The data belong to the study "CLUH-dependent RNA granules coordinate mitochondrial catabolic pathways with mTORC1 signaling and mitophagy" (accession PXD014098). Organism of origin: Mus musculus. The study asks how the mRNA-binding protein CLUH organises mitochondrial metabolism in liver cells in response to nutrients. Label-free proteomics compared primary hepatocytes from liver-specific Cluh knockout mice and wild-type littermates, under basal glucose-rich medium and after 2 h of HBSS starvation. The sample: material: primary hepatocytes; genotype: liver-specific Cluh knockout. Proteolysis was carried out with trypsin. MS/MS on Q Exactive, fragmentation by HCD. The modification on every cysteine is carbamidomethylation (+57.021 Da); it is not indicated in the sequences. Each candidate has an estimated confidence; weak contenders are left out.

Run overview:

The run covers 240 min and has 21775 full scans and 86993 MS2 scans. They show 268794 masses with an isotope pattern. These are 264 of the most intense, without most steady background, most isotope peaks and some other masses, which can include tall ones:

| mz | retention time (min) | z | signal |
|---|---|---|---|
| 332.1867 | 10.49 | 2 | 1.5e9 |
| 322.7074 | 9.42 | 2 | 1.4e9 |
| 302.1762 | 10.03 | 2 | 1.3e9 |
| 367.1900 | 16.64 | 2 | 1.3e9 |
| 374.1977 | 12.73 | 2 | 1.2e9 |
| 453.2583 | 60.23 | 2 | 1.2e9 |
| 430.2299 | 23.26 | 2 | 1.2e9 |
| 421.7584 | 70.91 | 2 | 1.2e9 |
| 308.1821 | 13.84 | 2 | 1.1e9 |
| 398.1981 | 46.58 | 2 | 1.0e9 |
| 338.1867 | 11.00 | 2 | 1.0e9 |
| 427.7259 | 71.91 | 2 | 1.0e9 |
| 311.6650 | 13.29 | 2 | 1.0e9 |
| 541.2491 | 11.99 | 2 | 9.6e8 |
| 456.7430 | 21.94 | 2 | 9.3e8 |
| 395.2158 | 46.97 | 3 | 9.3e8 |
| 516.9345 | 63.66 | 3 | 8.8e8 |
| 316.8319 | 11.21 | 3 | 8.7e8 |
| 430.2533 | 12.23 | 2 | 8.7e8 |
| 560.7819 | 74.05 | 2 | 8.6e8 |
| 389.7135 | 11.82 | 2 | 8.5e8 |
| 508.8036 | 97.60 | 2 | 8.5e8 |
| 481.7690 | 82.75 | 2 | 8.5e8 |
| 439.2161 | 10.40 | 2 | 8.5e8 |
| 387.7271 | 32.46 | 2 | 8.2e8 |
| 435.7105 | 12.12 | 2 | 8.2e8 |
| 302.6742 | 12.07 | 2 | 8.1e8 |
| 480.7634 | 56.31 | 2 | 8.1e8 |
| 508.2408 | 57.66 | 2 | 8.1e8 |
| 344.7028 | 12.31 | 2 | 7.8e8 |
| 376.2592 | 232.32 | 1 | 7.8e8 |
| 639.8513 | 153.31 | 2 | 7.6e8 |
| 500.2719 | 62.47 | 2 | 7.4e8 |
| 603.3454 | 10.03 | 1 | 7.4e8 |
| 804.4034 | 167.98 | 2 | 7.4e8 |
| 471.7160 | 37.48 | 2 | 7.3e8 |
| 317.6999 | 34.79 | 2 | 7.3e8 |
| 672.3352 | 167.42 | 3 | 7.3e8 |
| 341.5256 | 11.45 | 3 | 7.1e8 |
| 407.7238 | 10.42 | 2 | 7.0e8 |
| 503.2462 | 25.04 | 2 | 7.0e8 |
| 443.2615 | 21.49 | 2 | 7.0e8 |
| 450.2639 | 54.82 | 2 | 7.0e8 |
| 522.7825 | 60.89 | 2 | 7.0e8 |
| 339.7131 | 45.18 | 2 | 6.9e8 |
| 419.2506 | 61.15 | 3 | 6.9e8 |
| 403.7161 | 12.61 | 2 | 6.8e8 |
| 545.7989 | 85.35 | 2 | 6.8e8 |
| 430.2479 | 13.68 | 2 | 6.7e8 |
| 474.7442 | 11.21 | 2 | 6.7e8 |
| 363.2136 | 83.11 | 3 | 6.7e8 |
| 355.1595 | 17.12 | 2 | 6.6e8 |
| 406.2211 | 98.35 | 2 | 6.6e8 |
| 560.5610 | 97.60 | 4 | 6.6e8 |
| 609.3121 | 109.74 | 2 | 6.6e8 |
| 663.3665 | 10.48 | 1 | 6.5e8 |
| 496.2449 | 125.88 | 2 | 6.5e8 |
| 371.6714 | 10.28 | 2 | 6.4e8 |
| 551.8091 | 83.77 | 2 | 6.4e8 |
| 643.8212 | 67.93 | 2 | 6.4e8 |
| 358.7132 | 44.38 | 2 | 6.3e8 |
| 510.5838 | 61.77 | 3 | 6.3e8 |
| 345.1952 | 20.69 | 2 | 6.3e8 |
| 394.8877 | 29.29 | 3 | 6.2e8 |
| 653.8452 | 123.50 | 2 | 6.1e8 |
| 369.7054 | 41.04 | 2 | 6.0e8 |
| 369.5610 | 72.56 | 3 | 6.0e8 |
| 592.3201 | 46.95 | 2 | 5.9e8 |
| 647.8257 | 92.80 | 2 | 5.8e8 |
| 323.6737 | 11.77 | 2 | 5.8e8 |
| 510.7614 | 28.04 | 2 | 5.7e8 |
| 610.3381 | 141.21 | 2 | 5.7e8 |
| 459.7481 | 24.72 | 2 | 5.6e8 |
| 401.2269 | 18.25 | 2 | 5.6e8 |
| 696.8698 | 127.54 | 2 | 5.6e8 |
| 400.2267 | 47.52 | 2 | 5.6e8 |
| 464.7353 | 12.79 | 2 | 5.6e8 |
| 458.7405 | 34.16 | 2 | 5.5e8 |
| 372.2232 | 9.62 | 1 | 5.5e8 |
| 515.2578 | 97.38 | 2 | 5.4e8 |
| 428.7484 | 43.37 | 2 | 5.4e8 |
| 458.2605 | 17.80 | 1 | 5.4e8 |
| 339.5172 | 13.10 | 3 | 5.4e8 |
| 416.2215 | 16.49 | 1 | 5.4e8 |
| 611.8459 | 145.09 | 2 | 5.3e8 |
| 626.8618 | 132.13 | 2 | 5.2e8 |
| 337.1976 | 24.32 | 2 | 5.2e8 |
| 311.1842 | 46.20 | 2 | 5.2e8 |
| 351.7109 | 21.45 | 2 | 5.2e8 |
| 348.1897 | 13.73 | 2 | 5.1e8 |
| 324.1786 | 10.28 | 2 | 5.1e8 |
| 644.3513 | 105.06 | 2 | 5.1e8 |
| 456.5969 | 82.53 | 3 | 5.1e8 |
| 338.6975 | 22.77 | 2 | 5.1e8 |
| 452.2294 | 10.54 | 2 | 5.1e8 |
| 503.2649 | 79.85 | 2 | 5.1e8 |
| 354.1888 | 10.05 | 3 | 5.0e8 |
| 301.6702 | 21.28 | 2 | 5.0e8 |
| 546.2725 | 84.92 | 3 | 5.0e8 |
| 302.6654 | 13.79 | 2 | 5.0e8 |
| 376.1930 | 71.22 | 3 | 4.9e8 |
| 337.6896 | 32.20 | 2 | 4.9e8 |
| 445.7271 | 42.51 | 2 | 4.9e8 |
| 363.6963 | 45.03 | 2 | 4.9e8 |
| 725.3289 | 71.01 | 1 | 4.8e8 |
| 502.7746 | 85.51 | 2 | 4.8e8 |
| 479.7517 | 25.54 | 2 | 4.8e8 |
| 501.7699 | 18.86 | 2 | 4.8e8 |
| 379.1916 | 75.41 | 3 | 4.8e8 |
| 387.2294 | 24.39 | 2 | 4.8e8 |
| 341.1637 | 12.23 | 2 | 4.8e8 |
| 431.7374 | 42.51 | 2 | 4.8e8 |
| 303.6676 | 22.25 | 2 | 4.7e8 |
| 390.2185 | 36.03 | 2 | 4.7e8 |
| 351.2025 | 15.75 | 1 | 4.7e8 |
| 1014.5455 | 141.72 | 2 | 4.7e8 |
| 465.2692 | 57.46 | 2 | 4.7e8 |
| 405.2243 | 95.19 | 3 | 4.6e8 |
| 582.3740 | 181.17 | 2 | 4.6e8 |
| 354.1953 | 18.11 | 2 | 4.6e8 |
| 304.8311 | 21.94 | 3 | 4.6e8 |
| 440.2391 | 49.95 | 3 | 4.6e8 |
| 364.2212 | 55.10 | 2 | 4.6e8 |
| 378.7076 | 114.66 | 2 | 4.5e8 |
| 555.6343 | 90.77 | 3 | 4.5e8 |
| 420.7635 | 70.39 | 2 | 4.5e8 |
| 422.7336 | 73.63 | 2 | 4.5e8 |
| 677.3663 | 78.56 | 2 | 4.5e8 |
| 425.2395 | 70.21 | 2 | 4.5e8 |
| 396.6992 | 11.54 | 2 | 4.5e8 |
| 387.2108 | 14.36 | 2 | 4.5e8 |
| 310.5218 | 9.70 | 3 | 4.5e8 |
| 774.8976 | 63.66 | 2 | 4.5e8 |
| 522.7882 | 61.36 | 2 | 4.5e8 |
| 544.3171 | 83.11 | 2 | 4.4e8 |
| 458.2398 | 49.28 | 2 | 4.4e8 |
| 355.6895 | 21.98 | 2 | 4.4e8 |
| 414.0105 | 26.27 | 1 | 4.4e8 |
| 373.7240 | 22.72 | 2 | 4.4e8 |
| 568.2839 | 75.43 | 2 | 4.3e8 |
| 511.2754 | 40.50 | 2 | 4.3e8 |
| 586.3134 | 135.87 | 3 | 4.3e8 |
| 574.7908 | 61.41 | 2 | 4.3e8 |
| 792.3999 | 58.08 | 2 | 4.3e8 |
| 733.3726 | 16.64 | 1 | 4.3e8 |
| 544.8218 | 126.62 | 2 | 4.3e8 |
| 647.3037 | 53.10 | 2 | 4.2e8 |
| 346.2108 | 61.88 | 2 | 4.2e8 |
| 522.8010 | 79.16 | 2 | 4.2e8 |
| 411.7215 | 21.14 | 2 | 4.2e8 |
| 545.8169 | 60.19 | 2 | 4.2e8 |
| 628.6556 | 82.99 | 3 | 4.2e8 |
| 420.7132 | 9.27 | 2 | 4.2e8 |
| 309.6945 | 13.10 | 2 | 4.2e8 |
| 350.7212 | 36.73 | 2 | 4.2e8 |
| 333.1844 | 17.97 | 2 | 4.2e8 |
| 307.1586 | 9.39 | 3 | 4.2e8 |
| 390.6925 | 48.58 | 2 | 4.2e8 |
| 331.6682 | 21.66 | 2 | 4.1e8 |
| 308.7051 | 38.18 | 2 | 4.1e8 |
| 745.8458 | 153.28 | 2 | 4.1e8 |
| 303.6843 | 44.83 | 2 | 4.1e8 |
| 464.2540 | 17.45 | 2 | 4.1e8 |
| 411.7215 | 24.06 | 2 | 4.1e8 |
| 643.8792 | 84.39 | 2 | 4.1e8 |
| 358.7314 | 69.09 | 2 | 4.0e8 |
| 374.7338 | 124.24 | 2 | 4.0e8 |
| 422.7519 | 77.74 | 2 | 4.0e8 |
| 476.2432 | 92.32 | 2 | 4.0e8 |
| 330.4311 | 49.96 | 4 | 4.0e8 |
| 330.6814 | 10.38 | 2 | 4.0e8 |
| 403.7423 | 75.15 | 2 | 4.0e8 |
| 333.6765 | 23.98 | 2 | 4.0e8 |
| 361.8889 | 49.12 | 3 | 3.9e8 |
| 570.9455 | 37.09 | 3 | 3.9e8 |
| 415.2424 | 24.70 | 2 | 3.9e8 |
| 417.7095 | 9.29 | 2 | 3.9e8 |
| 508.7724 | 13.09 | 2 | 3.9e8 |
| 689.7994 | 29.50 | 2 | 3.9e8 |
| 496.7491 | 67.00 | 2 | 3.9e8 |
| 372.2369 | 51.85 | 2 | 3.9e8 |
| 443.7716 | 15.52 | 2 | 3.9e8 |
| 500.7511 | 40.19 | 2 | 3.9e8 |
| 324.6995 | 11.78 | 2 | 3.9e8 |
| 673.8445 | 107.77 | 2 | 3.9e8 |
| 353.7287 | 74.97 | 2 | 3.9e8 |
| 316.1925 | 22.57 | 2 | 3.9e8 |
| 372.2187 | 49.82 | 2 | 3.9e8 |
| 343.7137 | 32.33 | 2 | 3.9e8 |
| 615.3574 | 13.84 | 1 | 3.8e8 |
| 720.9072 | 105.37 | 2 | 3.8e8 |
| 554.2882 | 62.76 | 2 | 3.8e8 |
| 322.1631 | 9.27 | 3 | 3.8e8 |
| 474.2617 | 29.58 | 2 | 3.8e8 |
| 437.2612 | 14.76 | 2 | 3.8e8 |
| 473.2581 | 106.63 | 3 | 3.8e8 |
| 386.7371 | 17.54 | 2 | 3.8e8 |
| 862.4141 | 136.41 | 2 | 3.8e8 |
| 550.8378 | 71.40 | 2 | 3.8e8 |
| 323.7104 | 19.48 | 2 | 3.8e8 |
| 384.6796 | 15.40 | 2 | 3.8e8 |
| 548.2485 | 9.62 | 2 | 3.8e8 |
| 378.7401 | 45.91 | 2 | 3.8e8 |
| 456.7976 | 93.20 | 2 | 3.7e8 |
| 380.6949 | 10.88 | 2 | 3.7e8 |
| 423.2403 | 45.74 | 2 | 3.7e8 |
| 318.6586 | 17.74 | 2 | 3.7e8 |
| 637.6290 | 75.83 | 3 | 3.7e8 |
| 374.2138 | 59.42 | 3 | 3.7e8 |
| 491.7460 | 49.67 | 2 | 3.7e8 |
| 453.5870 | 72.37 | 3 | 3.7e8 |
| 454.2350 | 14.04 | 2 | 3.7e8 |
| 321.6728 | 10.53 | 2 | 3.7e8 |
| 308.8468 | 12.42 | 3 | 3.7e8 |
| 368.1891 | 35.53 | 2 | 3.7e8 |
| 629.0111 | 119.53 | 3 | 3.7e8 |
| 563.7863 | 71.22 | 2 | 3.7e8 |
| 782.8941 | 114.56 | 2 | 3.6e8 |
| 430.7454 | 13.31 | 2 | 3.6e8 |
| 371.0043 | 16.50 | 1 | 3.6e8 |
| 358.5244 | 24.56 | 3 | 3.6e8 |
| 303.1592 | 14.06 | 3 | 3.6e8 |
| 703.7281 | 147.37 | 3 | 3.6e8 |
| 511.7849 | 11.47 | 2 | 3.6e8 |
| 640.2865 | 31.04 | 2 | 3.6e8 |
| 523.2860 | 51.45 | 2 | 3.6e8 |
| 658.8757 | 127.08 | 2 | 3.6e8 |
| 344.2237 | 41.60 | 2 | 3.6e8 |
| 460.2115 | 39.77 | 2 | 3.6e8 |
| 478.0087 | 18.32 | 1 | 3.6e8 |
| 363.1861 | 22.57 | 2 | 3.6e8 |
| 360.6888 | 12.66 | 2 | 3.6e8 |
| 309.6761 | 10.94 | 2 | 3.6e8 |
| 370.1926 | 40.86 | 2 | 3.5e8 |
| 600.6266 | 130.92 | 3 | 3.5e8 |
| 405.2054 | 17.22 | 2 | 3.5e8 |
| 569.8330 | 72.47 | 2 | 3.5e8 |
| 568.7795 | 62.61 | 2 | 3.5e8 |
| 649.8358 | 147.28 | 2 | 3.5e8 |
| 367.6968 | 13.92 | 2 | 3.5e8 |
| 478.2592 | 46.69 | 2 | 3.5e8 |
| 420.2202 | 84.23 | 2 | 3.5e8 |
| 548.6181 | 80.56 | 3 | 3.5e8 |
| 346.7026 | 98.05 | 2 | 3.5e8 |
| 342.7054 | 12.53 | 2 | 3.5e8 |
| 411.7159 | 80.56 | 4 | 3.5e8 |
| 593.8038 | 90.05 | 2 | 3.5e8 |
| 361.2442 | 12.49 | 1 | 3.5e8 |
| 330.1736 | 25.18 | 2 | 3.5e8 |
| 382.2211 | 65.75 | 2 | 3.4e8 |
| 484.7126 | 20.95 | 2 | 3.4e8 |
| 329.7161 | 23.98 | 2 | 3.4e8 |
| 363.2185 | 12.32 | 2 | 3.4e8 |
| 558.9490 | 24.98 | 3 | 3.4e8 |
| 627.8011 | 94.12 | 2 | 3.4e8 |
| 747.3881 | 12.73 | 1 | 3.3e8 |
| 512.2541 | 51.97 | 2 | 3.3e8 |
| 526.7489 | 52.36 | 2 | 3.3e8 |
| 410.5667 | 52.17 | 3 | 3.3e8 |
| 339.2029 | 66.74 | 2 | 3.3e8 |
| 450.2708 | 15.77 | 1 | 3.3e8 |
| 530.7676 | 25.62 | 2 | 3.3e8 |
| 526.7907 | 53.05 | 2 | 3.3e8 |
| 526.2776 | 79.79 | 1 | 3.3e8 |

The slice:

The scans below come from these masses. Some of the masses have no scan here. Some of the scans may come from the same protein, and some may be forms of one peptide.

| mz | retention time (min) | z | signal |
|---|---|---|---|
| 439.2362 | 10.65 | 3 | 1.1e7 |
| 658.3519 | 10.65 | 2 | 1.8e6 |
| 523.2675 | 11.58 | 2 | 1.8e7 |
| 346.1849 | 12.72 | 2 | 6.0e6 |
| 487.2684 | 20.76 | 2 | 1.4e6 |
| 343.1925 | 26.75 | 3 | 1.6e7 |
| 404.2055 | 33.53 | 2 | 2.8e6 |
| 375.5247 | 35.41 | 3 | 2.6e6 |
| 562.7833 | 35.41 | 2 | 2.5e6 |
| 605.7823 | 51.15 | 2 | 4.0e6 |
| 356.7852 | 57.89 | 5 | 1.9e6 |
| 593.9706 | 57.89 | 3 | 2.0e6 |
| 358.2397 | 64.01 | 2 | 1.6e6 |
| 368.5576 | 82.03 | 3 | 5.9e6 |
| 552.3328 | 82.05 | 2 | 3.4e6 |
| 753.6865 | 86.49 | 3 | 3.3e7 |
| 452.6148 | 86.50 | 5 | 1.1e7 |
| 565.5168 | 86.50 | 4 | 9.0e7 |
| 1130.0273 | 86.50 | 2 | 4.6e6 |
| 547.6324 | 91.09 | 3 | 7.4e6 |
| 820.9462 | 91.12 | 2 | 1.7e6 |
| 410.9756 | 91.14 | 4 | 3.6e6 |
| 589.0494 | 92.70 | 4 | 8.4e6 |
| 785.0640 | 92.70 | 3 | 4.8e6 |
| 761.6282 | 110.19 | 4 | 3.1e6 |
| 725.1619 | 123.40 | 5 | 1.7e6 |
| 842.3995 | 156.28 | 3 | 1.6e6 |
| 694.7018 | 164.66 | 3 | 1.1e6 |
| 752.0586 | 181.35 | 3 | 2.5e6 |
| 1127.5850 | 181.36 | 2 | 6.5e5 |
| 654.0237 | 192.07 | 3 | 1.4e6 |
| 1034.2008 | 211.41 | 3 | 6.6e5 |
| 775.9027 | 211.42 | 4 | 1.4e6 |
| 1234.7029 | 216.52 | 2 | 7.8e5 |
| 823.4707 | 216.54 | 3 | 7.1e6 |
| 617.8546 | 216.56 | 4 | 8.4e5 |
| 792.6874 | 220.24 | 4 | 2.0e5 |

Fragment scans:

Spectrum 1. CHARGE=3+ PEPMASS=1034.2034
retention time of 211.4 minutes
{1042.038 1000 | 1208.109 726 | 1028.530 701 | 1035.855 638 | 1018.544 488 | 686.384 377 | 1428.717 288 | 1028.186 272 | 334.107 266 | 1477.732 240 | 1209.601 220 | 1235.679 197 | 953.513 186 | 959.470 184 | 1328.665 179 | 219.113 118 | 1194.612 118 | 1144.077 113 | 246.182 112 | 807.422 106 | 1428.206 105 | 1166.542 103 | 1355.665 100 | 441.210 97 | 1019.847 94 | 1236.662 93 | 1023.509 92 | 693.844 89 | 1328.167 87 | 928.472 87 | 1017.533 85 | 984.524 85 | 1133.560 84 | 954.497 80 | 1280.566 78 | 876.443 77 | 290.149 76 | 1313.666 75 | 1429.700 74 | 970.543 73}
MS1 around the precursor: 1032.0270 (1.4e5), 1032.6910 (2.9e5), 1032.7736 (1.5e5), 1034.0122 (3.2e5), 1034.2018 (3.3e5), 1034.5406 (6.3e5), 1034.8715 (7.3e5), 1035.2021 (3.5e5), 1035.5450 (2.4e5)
Peak labels:
* 1042.038 = b18(2+)
* 1208.109 = b21(2+)
* 1028.530 = parent-17(3+)
* 1018.544 = y9
* 686.384 = y6
* 1428.717 = b25(2+) iso1
* 1028.186 = parent-18(3+)
* 1477.732 = b26(2+)
* 1144.077 = b20(2+)
* 246.182 = y2
* 1428.206 = b25(2+)
* 1355.665 = b24-17(2+)
* 441.210 = int(QPNT)
* 693.844 = b12(2+)
* 984.524 = b17(2+)
* 1133.560 = y10
* 1313.666 = b23(2+)
Top candidate: AGDREVQRTMLELLNQLDGFQPNTQVK
Confidence: 0.90
Alternative assignments: n/a

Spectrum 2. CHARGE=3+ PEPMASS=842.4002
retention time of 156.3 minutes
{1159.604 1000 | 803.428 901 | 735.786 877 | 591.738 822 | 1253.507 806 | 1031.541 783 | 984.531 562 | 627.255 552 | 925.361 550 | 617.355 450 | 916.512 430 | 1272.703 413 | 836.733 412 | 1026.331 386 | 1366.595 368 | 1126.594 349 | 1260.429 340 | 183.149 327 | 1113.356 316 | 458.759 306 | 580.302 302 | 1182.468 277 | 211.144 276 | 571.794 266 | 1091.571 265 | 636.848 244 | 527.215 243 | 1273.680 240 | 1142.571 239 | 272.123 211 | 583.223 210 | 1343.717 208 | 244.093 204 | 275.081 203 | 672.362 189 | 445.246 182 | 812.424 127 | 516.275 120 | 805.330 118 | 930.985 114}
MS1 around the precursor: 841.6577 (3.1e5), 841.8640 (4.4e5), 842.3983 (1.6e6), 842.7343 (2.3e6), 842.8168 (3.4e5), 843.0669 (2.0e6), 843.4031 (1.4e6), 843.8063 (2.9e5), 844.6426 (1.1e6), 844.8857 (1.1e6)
Peak labels:
* 1159.604 = y8
* 803.428 = y5
* 591.738 = b9(2+)
* 1253.507 = b10
* 1031.541 = y7
* 627.255 = b10(2+)
* 925.361 = b7
* 617.355 = y4
* 916.512 = y6
* 1272.703 = y9
* 836.733 = parent-17(3+)
* 1366.595 = b11
* 458.759 = y6(2+)
* 580.302 = y8(2+)
* 1182.468 = b9
* 571.794 = y8-17(2+)
* 636.848 = y9(2+)
* 527.215 = b8(2+)
* 1142.571 = y8-17
* 583.223 = b9-17(2+)
* 1343.717 = y10
* 244.093 = int(DQ)
* 275.081 = b2
* 672.362 = y10(2+)
* 516.275 = y7(2+)
* 805.330 = b13(2+)
Top candidate: NCFRMTDQEAIQDLWQWRK
Confidence: 0.99
Alternative assignments: n/a

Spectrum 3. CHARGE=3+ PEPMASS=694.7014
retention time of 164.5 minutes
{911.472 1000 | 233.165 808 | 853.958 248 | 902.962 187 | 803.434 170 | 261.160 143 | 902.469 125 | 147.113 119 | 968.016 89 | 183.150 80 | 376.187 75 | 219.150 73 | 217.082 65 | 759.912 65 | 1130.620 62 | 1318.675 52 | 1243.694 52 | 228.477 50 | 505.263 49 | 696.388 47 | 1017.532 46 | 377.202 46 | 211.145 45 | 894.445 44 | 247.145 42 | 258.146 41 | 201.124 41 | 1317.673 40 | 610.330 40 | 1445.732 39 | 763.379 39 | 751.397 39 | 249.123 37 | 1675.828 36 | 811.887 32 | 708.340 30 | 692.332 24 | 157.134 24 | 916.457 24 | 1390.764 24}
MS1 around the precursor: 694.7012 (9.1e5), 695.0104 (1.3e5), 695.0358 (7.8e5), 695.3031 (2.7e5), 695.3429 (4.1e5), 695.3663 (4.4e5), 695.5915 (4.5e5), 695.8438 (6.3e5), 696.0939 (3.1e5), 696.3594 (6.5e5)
Peak labels: none made
Top candidate: unidentified

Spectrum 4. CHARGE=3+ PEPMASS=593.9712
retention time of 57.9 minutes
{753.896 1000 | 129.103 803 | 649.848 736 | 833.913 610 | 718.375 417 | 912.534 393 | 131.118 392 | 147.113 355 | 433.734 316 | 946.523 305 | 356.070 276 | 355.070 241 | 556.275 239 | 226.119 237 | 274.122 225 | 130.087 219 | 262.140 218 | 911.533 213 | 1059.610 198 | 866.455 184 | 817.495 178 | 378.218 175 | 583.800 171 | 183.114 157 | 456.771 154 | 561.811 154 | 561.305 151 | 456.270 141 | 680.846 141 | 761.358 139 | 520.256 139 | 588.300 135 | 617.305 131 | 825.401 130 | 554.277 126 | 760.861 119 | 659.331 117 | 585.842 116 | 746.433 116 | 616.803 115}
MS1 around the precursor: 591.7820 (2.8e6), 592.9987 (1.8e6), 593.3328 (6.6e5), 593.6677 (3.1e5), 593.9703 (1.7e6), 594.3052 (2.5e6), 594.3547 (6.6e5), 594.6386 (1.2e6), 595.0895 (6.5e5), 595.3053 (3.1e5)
Peak labels:
* 753.896 = y12(2+)
* 129.103 = y1-18
* 649.848 = y10(2+)
* 833.913 = y13(2+)
* 718.375 = y11(2+)
* 147.113 = y1
* 556.275 = y13(3+)
* 274.122 = b2
* 130.087 = y1-17
* 262.140 = y2
* 588.300 = parent-17(3+)
* 825.401 = y13-17(2+)
Top candidate: LCAHPRLEIYHQDK
Confidence: 0.90
Alternative assignments: n/a

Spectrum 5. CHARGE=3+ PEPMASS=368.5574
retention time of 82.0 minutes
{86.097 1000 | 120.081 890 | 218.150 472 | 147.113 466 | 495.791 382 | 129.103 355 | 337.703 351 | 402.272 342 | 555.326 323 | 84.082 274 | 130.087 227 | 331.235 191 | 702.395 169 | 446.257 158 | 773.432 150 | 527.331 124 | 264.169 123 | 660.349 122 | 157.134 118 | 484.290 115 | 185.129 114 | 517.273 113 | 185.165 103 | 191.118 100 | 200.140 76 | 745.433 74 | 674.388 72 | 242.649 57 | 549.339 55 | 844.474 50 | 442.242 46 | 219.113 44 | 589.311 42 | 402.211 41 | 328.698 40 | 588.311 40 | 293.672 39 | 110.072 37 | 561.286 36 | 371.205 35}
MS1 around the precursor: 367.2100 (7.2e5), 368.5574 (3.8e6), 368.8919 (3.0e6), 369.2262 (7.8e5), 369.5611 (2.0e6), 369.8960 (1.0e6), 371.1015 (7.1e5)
Peak labels:
* 86.097 = L/I immonium
* 120.081 = F immonium
* 218.150 = y2
* 147.113 = y1
* 495.791 = y9(2+)
* 129.103 = y1-18
* 402.272 = y4
* 555.326 = b5
* 84.082 = K-17 immonium
* 130.087 = y1-17
* 331.235 = y3
* 702.395 = b6
* 446.257 = y8(2+)
* 773.432 = b7
* 527.331 = a5
* 157.134 = int(AL-28)
* 484.290 = b4
* 185.129 = int(AL)
* 185.165 = a2
* 191.118 = int(AF-28)
* 200.140 = y2-18
* 745.433 = a7
* 242.649 = b4(2+)
* 549.339 = y5
* 442.242 = int(VRDA)
* 219.113 = int(AF)
* 371.205 = int(VRD)
Top candidate: LVRDAFALAK
Confidence: 0.99
Alternative assignments: n/a

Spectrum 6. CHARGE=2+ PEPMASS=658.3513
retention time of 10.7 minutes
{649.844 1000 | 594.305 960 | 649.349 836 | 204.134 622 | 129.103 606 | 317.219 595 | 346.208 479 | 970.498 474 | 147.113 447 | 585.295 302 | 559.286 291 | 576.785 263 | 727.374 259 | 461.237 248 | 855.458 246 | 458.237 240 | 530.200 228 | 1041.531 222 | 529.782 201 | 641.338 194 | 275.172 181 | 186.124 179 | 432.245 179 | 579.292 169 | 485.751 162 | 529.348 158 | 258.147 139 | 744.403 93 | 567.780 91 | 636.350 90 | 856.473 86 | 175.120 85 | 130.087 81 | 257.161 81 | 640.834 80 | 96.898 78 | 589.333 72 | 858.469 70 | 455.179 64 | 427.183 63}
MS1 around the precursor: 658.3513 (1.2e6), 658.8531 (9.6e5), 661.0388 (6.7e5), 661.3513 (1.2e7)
Peak labels:
* 649.844 = parent-17(2+)
* 649.349 = parent-18(2+)
* 129.103 = y1-18
* 346.208 = y3
* 970.498 = b9
* 147.113 = y1
* 585.295 = b11(2+)
* 559.286 = b5
* 576.785 = b11-17(2+)
* 727.374 = b7
* 461.237 = y4
* 855.458 = b8
* 458.237 = b4
* 1041.531 = b10
* 275.172 = y2
* 485.751 = b9(2+)
* 258.147 = y2-17
* 130.087 = y1-17
* 257.161 = y2-18
* 589.333 = y5
* 858.469 = y8
Top candidate: SVRDTPAKN[Deamidated]AQK
Confidence: 0.99
Alternative assignments: n/a

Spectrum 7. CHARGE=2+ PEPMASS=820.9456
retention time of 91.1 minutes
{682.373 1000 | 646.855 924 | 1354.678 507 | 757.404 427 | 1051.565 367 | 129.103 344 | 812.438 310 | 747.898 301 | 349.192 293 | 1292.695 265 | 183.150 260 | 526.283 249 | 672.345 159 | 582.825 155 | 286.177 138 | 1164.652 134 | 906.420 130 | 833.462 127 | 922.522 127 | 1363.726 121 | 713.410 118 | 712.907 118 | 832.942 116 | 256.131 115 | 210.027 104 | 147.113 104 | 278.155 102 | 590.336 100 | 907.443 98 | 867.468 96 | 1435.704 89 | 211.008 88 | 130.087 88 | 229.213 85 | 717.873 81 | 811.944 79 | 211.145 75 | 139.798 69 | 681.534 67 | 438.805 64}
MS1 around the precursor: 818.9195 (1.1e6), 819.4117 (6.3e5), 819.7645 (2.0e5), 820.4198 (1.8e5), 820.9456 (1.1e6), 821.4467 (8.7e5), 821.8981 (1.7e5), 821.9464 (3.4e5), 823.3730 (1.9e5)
Peak labels:
* 682.373 = b12(2+)
* 646.855 = b11(2+)
* 1051.565 = b9
* 129.103 = y1-18
* 812.438 = parent-17(2+)
* 747.898 = b13(2+)
* 349.192 = y3
* 1292.695 = b11
* 526.283 = b9(2+)
* 582.825 = b10(2+)
* 1164.652 = b10
* 922.522 = b8
* 1363.726 = b12
* 713.410 = y12(2+) iso1
* 712.907 = y12(2+)
* 147.113 = y1
* 278.155 = y2
* 590.336 = y5
* 130.087 = y1-17
* 811.944 = parent-18(2+)
Top candidate: SEVLRVTHELQAMK
Confidence: 0.99
Alternative assignments: n/a

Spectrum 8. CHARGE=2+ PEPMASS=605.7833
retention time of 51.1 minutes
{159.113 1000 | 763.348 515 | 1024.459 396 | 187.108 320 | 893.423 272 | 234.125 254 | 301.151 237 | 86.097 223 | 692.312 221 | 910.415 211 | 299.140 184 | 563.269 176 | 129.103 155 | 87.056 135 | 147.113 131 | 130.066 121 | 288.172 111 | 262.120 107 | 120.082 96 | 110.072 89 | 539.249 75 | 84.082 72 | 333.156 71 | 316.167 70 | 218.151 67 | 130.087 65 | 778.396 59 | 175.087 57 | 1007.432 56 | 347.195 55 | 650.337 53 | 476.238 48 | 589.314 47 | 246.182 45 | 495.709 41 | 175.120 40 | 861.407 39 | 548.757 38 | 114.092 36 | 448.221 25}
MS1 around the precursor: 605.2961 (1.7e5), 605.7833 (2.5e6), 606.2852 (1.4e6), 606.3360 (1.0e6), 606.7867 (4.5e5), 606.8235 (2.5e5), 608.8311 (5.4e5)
Peak labels: none made
Top candidate: none found

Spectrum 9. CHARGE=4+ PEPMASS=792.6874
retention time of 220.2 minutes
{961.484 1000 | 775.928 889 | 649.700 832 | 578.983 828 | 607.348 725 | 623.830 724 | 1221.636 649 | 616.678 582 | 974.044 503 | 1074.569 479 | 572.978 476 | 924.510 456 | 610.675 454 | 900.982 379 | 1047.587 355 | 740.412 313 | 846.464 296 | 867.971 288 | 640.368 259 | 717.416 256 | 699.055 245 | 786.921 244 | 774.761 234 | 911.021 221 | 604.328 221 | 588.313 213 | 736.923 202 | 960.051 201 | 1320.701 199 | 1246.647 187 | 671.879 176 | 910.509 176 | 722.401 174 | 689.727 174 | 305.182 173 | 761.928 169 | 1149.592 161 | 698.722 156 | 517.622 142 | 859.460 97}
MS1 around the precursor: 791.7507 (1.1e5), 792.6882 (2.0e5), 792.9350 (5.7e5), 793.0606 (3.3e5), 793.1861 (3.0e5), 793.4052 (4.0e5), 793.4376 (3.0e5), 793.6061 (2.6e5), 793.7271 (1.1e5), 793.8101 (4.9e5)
Peak labels:
* 961.484 = y9
* 775.928 = b13(2+)
* 649.700 = b17(3+)
* 578.983 = b15(3+)
* 1221.636 = y11
* 616.678 = b16(3+)
* 974.044 = b17(2+)
* 1074.569 = y10
* 924.510 = b16(2+)
* 1047.587 = b18(2+)
* 740.412 = b12(2+)
* 846.464 = y8
* 867.971 = b15(2+)
* 717.416 = y7
* 699.055 = b18(3+) iso1
* 774.761 = b20(3+)
* 604.328 = y6
* 1320.701 = y12
* 671.879 = b11(2+)
* 305.182 = y3
* 698.722 = b18(3+)
* 517.622 = b13(3+)
* 859.460 = b15-17(2+)
Top candidate: LVRELFRVAEEHAPSIVFIDEIDAIGTK
Confidence: 0.90
Alternative assignments: n/a

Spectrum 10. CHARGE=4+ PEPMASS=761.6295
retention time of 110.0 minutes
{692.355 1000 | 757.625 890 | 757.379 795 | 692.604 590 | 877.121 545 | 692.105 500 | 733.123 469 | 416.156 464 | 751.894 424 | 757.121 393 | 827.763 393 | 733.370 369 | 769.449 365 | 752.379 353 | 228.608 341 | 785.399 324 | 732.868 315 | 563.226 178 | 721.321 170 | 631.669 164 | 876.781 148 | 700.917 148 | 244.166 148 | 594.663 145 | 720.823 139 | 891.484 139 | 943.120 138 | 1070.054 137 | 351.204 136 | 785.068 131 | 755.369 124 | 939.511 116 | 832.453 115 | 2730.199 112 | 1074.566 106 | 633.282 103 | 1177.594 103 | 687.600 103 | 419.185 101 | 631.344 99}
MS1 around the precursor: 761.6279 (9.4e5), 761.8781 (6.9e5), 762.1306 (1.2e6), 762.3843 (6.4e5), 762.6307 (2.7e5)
Peak labels:
* 692.355 = y25(4+) iso1
* 757.625 = parent-17(4+) iso1
* 757.379 = parent-17(4+)
* 692.604 = y25(4+) iso2
* 692.105 = y25(4+)
* 733.123 = y26(4+) iso1
* 416.156 = b3
* 757.121 = parent-18(4+)
* 827.763 = y23(3+)
* 733.370 = y26(4+) iso2
* 769.449 = y15(2+)
* 785.399 = y22(3+) iso1
* 732.868 = y26(4+)
* 563.226 = b4
* 876.781 = y24(3+)
* 700.917 = y14(2+)
* 1070.054 = y20(2+)
* 785.068 = y22(3+)
Top candidate: DYHFKVDNDENEHQLSLRTVSLGAGAK
Confidence: 0.60
Alternative assignments: something else, probability 0.40

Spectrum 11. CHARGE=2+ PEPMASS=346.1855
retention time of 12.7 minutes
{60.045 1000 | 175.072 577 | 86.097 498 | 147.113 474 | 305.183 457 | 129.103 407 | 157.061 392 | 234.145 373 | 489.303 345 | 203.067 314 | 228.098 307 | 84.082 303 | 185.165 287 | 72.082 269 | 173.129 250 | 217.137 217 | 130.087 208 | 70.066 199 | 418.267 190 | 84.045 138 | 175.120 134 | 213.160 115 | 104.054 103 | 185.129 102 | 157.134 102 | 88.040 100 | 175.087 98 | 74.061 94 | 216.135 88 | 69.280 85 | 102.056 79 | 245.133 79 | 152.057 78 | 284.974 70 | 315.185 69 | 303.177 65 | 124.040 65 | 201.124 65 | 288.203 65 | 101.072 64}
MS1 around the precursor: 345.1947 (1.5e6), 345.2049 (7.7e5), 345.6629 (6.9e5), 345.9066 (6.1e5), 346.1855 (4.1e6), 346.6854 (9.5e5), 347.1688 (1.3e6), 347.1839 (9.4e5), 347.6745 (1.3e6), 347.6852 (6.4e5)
Peak labels:
* 60.045 = a1
* 175.072 = a2
* 86.097 = L/I immonium
* 147.113 = y1
* 129.103 = y1-18
* 234.145 = y2
* 489.303 = y5
* 203.067 = b2
* 84.082 = K-17 immonium
* 130.087 = y1-17
* 418.267 = y4
* 185.129 = int(AI)
* 157.134 = int(AI-28)
* 88.040 = D immonium
* 216.135 = y2-18
* 201.124 = y4-17(2+)
Top candidate: SDAAISK
Confidence: 0.55
Alternative assignments: SIGEASK, probability 0.10; something else, probability 0.35
More than one sequence is compatible with the scan.

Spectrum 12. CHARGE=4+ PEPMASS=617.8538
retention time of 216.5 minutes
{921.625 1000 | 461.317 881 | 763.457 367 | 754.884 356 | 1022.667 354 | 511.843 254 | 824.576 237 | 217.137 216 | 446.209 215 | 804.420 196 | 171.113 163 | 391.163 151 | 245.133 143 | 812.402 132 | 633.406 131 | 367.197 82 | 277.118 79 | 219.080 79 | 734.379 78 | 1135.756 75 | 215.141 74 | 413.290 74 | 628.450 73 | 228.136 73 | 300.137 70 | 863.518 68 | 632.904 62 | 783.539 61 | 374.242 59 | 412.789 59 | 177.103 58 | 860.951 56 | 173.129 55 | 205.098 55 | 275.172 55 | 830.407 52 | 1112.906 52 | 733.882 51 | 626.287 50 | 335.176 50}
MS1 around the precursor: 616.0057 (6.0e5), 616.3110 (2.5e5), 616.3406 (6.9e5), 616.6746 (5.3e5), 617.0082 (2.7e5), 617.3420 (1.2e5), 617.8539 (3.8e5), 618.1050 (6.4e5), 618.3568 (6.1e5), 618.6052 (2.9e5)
Peak labels:
* 921.625 = y8
* 461.317 = y8(2+)
* 763.457 = y14(2+)
* 1022.667 = y9
* 511.843 = y9(2+)
* 824.576 = y7
* 446.209 = b4
* 171.113 = int(LG)
* 391.163 = int(GGFE)
* 812.402 = b8-18
* 277.118 = int(FE)
* 219.080 = b2
* 1135.756 = y10
* 215.141 = int(IT)
* 628.450 = y5
* 228.136 = int(VQ)
* 300.137 = b3-18
* 863.518 = y16(2+)
* 632.904 = y11(2+)
* 412.789 = y7(2+)
* 177.103 = int(GF-28)
* 205.098 = int(GF)
* 830.407 = b8
Top candidate: MSVQPTVSLGGFEITPPVVLRLK
Confidence: 0.99
Alternative assignments: n/a

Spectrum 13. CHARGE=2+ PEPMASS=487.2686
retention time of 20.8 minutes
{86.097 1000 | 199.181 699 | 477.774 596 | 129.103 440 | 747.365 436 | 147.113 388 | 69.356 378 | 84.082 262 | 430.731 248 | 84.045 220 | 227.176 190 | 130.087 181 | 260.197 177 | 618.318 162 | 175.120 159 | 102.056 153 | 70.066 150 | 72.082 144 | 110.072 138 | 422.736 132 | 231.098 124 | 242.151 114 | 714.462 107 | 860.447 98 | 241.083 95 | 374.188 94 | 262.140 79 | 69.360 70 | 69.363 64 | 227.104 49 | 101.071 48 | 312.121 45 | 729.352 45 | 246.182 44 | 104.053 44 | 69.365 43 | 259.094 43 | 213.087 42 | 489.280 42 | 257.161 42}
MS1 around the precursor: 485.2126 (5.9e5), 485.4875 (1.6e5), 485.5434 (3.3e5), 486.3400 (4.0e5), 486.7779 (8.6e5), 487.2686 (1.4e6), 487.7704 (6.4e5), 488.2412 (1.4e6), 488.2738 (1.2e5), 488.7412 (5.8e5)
Peak labels:
* 86.097 = L/I immonium
* 199.181 = a2
* 129.103 = y1-18
* 747.365 = y6
* 147.113 = y1
* 84.082 = K-17 immonium
* 430.731 = y7(2+)
* 84.045 = E-18 immonium
* 227.176 = b2
* 130.087 = y1-17
* 618.318 = y5
* 102.056 = E immonium
* 231.098 = int(EE-28)
* 860.447 = y7
* 241.083 = int(EE-18)
* 374.188 = y6(2+)
* 729.352 = y6-18
* 259.094 = int(EE)
* 489.280 = y4
Top candidate: LLEEERGK
Confidence: 0.85
Alternative assignments: ILEEERGK, probability 0.10
Mass alone cannot separate the I and L versions.

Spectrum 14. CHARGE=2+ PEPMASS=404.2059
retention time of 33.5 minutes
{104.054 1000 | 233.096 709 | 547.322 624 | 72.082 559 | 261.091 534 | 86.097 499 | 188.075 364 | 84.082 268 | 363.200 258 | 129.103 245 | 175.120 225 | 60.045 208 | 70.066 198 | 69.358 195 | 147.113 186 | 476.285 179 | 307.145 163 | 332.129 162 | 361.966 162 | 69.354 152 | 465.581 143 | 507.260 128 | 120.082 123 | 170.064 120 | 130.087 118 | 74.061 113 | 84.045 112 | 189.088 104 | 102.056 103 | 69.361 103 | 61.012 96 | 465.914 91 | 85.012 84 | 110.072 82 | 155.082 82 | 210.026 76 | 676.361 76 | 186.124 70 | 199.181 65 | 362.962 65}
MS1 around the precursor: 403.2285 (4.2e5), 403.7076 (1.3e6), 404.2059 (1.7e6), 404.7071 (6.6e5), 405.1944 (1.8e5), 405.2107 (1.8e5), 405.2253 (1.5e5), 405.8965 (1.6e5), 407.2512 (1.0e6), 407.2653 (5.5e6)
Peak labels:
* 104.054 = M immonium
* 233.096 = a2
* 547.322 = y5
* 261.091 = b2
* 86.097 = L/I immonium
* 363.200 = y3
* 175.120 = y1
* 60.045 = S immonium
* 476.285 = y4
* 332.129 = b3
* 74.061 = T immonium
* 84.045 = E-18 immonium
* 189.088 = int(TS)
* 102.056 = E immonium
* 676.361 = y6
Top candidate: MEALTSR
Confidence: 0.99
Alternative assignments: n/a

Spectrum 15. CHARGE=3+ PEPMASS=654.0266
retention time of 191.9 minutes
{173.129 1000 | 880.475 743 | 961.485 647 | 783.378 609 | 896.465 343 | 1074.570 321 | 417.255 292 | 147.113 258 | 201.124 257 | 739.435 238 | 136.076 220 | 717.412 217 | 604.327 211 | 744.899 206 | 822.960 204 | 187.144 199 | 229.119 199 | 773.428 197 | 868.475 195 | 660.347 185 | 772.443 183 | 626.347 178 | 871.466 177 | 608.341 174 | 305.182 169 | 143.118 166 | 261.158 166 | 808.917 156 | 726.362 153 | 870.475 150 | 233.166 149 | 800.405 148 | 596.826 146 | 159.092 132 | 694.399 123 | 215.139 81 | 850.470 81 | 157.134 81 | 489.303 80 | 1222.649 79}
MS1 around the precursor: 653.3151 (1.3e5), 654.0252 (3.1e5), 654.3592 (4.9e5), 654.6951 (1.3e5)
Peak labels:
* 961.485 = y9
* 1074.570 = y10
* 147.113 = y1
* 201.124 = y4-17(2+)
* 739.435 = b7
* 717.412 = y7
* 604.327 = y6
* 626.347 = b6
* 608.341 = b6-18
* 305.182 = y3
* 489.303 = y5
Top candidate: EKAPSIIFIDELDAIGTK
Confidence: 0.99
Alternative assignments: n/a

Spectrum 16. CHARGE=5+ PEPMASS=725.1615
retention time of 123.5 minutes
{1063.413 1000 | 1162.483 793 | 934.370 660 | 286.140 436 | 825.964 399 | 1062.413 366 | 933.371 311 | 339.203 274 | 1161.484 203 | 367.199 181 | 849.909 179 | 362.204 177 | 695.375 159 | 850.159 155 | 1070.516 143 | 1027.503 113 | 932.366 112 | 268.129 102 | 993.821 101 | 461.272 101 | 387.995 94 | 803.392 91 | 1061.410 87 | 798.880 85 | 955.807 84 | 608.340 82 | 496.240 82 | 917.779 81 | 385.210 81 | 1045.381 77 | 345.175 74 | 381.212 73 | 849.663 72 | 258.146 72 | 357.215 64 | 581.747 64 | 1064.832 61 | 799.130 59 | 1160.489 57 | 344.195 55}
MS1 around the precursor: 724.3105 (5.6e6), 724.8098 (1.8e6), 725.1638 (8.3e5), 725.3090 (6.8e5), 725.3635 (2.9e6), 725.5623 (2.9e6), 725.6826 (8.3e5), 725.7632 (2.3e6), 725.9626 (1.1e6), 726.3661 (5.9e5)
Peak labels: none made
Top candidate: no confident match

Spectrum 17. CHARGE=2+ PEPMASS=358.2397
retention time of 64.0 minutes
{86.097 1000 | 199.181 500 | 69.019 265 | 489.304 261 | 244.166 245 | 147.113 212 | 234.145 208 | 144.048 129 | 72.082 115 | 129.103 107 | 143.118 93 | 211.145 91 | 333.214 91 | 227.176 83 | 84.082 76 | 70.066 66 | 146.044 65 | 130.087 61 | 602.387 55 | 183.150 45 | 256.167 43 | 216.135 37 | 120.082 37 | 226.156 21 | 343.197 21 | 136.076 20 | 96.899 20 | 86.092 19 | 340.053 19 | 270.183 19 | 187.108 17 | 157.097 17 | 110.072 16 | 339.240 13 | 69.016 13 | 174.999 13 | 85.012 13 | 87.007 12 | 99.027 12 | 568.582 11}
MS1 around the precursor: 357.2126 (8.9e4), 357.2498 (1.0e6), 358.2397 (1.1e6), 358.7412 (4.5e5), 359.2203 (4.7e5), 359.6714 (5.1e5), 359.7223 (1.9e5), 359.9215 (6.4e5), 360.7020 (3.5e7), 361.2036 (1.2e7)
Peak labels:
* 86.097 = L/I immonium
* 199.181 = a2
* 489.304 = y5
* 147.113 = y1
* 234.145 = y2
* 72.082 = V immonium
* 129.103 = y1-18
* 333.214 = y3
* 227.176 = b2
* 84.082 = K-17 immonium
* 130.087 = y1-17
* 602.387 = y6
* 256.167 = int(GVV)
* 216.135 = y2-18
* 343.197 = int(GVVS)
* 270.183 = int(LGV)
* 187.108 = int(VS)
* 157.097 = int(GV)
Top candidate: LLGVVSK
Confidence: 0.95
Alternative assignments: n/a

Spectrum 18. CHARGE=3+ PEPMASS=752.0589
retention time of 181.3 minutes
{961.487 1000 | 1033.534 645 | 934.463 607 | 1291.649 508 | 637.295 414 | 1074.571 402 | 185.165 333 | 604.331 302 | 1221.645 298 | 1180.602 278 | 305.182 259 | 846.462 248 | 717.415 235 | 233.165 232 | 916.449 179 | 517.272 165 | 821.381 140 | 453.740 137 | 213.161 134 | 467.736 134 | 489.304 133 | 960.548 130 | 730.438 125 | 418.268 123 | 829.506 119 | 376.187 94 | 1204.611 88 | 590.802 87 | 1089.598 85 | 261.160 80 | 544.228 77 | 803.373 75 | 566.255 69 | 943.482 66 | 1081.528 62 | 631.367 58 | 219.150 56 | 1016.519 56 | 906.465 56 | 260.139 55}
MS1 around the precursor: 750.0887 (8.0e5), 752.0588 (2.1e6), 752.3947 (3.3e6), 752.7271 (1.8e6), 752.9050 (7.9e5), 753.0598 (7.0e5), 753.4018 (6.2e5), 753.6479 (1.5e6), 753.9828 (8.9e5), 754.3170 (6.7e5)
Relative to scan 9, this peptide measures about 913.57 Da lighter. Shared peaks include that scan's y3, y6, y7, y8, y9, y10 and y11. Moved by the same mass, divided by the ion's charge: scan 9's b16(2+) to 467.736 (b9(2+) here), b17(2+) to 517.272 (b10(2+) here), b18(2+) to 590.802 (b11(2+) here).
Peak labels:
* 961.487 = y9
* 1033.534 = b10
* 934.463 = b9
* 637.295 = b6
* 1074.571 = y10
* 185.165 = int(IV-28)
* 604.331 = y6
* 1221.645 = y11
* 1180.602 = b11
* 305.182 = y3
* 846.462 = y8
* 717.415 = y7
* 233.165 = int(FI-28)
* 916.449 = b9-18
* 517.272 = b10(2+)
* 821.381 = b8
* 213.161 = int(IV)
* 467.736 = b9(2+)
* 489.304 = y5
* 418.268 = y4
* 376.187 = int(FID)
* 1204.611 = y11-17
* 590.802 = b11(2+)
* 261.160 = int(FI)
* 803.373 = b8-18
* 566.255 = b5
* 943.482 = y9-18
* 906.465 = a9
Top candidate: VAEEHAPSIVFIDEIDAIGTK
Confidence: 0.99
Alternative assignments: n/a

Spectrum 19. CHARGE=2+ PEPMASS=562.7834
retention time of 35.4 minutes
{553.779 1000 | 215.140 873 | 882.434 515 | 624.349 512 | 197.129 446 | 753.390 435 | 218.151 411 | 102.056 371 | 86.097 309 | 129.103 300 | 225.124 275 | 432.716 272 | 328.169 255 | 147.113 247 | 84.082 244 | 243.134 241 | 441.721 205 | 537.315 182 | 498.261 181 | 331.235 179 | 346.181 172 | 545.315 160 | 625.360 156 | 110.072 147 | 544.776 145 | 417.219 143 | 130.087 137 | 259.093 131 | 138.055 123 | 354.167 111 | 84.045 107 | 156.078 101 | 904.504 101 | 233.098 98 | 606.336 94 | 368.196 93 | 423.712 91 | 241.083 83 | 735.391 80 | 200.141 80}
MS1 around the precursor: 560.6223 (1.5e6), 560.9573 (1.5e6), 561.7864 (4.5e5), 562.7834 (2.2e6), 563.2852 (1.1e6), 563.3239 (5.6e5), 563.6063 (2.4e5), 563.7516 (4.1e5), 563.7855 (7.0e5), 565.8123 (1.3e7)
Peak labels:
* 553.779 = parent-18(2+)
* 215.140 = a2
* 882.434 = y7
* 624.349 = y5
* 753.390 = y6
* 102.056 = a1
* 86.097 = L/I immonium
* 129.103 = y1-18
* 225.124 = b2-18
* 432.716 = y7-18(2+)
* 147.113 = y1
* 84.082 = K-17 immonium
* 243.134 = b2
* 441.721 = y7(2+)
* 537.315 = y4
* 498.261 = y8(2+)
* 130.087 = y1-17
* 259.093 = int(EE)
* 354.167 = b3-18
* 84.045 = E-18 immonium
* 606.336 = y5-18
* 368.196 = y6-18(2+)
* 241.083 = int(EE-18)
Top candidate: ELEESSFRK
Confidence: 0.99
Alternative assignments: n/a

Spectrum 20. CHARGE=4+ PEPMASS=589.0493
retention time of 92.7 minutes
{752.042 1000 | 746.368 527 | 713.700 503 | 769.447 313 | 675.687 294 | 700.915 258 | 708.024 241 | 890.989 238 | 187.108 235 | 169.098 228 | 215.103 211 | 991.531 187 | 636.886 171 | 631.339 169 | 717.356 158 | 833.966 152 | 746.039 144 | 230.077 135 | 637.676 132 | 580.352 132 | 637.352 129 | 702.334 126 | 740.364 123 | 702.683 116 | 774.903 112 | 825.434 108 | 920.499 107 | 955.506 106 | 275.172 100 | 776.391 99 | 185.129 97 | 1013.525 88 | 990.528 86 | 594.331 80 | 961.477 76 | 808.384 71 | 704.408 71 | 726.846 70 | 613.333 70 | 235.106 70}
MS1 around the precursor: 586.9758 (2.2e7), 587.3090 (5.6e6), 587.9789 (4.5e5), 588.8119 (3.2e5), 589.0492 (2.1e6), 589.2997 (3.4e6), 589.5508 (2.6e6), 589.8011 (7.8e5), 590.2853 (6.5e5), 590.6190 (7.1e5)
Peak labels:
* 752.042 = y21(3+)
* 713.700 = y20(3+)
* 769.447 = y15(2+)
* 675.687 = y19(3+)
* 700.915 = y14(2+)
* 890.989 = y17(2+)
* 187.108 = a2
* 215.103 = b2
* 636.886 = y13(2+)
* 833.966 = y16(2+)
* 230.077 = int(DN)
* 580.352 = y12(2+)
* 637.352 = y18(3+)
* 955.506 = y18(2+)
* 275.172 = y3
* 594.331 = y17(3+)
Top candidate: VDNDENEHQLSLRTVSLGAGAK
Confidence: 0.99
Alternative assignments: n/a

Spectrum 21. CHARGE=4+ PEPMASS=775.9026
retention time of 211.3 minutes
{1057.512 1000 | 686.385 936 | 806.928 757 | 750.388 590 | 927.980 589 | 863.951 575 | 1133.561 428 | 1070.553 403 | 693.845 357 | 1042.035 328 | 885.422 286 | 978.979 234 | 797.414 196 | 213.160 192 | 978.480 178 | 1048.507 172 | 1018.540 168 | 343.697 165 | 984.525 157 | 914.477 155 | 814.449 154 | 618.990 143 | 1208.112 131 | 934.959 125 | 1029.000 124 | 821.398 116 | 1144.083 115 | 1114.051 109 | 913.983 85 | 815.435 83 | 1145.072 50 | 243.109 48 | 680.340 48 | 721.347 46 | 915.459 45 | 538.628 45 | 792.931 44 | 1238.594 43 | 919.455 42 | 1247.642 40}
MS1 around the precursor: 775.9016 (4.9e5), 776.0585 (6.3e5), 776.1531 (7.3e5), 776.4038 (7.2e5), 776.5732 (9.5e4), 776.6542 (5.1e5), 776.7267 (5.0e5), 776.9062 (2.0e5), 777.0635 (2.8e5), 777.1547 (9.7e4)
The same neutral mass as scan 1, at another charge and at about the same time. Recurring here: that scan's b12(2+), b17(2+), b18(2+), b20(2+), b21(2+), y6, y9 and y10.
Peak labels:
* 686.385 = y6
* 806.928 = b14(2+)
* 750.388 = b13(2+)
* 927.980 = b16(2+)
* 863.951 = b15(2+)
* 1133.561 = y10
* 1070.553 = b19(2+)
* 693.845 = b12(2+)
* 1042.035 = b18(2+)
* 797.414 = y7-17
* 1018.540 = y9
* 343.697 = y6(2+)
* 984.525 = b17(2+)
* 814.449 = y7
* 618.990 = b16(3+)
* 1208.112 = b21(2+)
* 1144.083 = b20(2+)
* 243.109 = int(NQ)
* 1247.642 = b22-18(2+)
Top candidate: AGDREVQRTMLELLNQLDGFQPNTQVK
Confidence: 0.90
Alternative assignments: n/a

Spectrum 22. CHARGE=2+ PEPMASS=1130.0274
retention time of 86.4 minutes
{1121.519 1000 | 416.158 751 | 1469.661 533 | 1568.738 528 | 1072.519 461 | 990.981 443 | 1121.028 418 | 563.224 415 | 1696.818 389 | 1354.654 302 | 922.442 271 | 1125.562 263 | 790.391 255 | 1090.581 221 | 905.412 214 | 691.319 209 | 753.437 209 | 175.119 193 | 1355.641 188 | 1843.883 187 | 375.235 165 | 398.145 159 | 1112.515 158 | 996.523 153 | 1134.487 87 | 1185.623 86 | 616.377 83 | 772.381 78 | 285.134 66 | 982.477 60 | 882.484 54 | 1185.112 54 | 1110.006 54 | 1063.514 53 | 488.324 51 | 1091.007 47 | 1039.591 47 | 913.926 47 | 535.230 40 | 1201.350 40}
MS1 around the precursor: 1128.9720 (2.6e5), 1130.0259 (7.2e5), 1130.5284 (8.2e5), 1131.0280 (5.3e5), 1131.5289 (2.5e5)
Peak labels:
* 1121.519 = parent-17(2+)
* 416.158 = b3
* 1469.661 = y12
* 1568.738 = y13
* 1072.519 = y17(2+)
* 990.981 = y16(2+)
* 1121.028 = parent-18(2+)
* 563.224 = b4
* 1696.818 = y14
* 1354.654 = y11
* 922.442 = y15(2+)
* 1125.562 = y9
* 790.391 = b6
* 905.412 = b7
* 691.319 = b5
* 753.437 = y6
* 175.119 = y1
* 1843.883 = y15
* 375.235 = y3
* 398.145 = b3-18
* 996.523 = y8
* 1134.487 = b9
* 616.377 = y5
* 772.381 = b6-18
* 285.134 = int(HF)
* 982.477 = y16-17(2+)
* 882.484 = y7
* 1063.514 = y17-18(2+)
* 488.324 = y4
* 913.926 = y15-17(2+)
* 535.230 = a4
Top candidate: DYHFKVDNDENEHQLSLR
Confidence: 0.99
Alternative assignments: n/a

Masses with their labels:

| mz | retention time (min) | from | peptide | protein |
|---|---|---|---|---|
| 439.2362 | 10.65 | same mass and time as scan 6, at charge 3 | SVRDTPAKN[Deamidated]AQK | Npm1 |
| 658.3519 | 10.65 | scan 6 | SVRDTPAKN[Deamidated]AQK | Npm1 |
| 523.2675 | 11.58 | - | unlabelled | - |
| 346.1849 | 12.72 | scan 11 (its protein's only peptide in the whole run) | SDAAISK (uncertain) | Rad17, if the peptide is right (rests on one peptide) |
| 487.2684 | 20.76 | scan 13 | LLEEERGK | P4ha2 (or a close relative) |
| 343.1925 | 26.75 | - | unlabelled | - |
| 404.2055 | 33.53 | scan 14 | MEALTSR | P4ha2 |
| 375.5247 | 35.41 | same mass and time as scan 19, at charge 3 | ELEESSFRK | Insr |
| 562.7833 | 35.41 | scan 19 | ELEESSFRK | Insr |
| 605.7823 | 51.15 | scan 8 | unlabelled | - |
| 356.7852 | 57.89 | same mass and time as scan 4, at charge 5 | LCAHPRLEIYHQDK | Tex264 |
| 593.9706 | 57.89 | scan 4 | LCAHPRLEIYHQDK | Tex264 |
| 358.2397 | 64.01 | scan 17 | LLGVVSK | Insr |
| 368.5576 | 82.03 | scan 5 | LVRDAFALAK | Psmc3 |
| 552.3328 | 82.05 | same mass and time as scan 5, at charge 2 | LVRDAFALAK | Psmc3 |
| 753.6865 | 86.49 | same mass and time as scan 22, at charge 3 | DYHFKVDNDENEHQLSLR | Npm1 |
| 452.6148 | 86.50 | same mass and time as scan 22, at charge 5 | DYHFKVDNDENEHQLSLR | Npm1 |
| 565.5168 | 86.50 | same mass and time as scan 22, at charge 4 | DYHFKVDNDENEHQLSLR | Npm1 |
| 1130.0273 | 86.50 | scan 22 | DYHFKVDNDENEHQLSLR | Npm1 |
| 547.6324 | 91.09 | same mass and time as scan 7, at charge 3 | SEVLRVTHELQAMK | Psmc3 |
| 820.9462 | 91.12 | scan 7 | SEVLRVTHELQAMK | Psmc3 |
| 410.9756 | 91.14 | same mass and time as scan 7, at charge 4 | SEVLRVTHELQAMK | Psmc3 |
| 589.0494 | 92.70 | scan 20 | VDNDENEHQLSLRTVSLGAGAK | Npm1 |
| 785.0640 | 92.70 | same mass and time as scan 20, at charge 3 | VDNDENEHQLSLRTVSLGAGAK | Npm1 |
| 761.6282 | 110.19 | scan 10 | DYHFKVDNDENEHQLSLRTVSLGAGAK (uncertain) | Npm1, if the peptide is right |
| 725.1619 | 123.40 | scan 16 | unlabelled | - |
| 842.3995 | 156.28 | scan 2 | NCFRMTDQEAIQDLWQWRK | Npm1 |
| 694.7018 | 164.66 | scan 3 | unlabelled | - |
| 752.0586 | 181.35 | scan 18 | VAEEHAPSIVFIDEIDAIGTK | Psmc1 |
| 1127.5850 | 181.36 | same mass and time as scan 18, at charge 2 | VAEEHAPSIVFIDEIDAIGTK | Psmc1 |
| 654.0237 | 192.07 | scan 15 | EKAPSIIFIDELDAIGTK | Psmc3 |
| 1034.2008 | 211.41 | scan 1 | AGDREVQRTMLELLNQLDGFQPNTQVK | Psmc3 |
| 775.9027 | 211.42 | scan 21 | AGDREVQRTMLELLNQLDGFQPNTQVK | Psmc3 |
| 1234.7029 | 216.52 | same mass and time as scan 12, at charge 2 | MSVQPTVSLGGFEITPPVVLRLK | Npm1 |
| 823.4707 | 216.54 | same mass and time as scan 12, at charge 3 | MSVQPTVSLGGFEITPPVVLRLK | Npm1 |
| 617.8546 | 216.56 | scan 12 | MSVQPTVSLGGFEITPPVVLRLK | Npm1 |
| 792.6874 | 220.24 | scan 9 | LVRELFRVAEEHAPSIVFIDEIDAIGTK | Psmc1 |

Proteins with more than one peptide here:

- Scans 1, 5, 7, 15 and 21: 4 peptides of 26S proteasome regulatory subunit 6A (Psmc3, O88685). These scans cover residues 60-73, 270-297 and 304-330 of its 442 residues.
- Scans 2, 6, 12, 20 and 22: 5 peptides of Nucleophosmin (Npm1, Q61937). These scans cover residues 28-54, 81-103, 194-205 and 272-290 of its 292 residues. Scan 10 may belong here too.
- Scans 9 and 18: 2 peptides of 26S proteasome regulatory subunit 4 (Psmc1, P62192). These scans cover residues 266-293 of its 440 residues.
- Scans 13 and 14: 2 peptides of Prolyl 4-hydroxylase subunit alpha-2 (P4ha2, Q60716). These scans cover residues 67-73 and 255-262 of its 537 residues. 1 of the peptides could also come from a close relative.
- Scans 17 and 19: 2 peptides of Tyrosine-protein kinase receptor (Insr, M4TKR7). These scans cover residues 724-732 and 1091-1097 of its 1384 residues.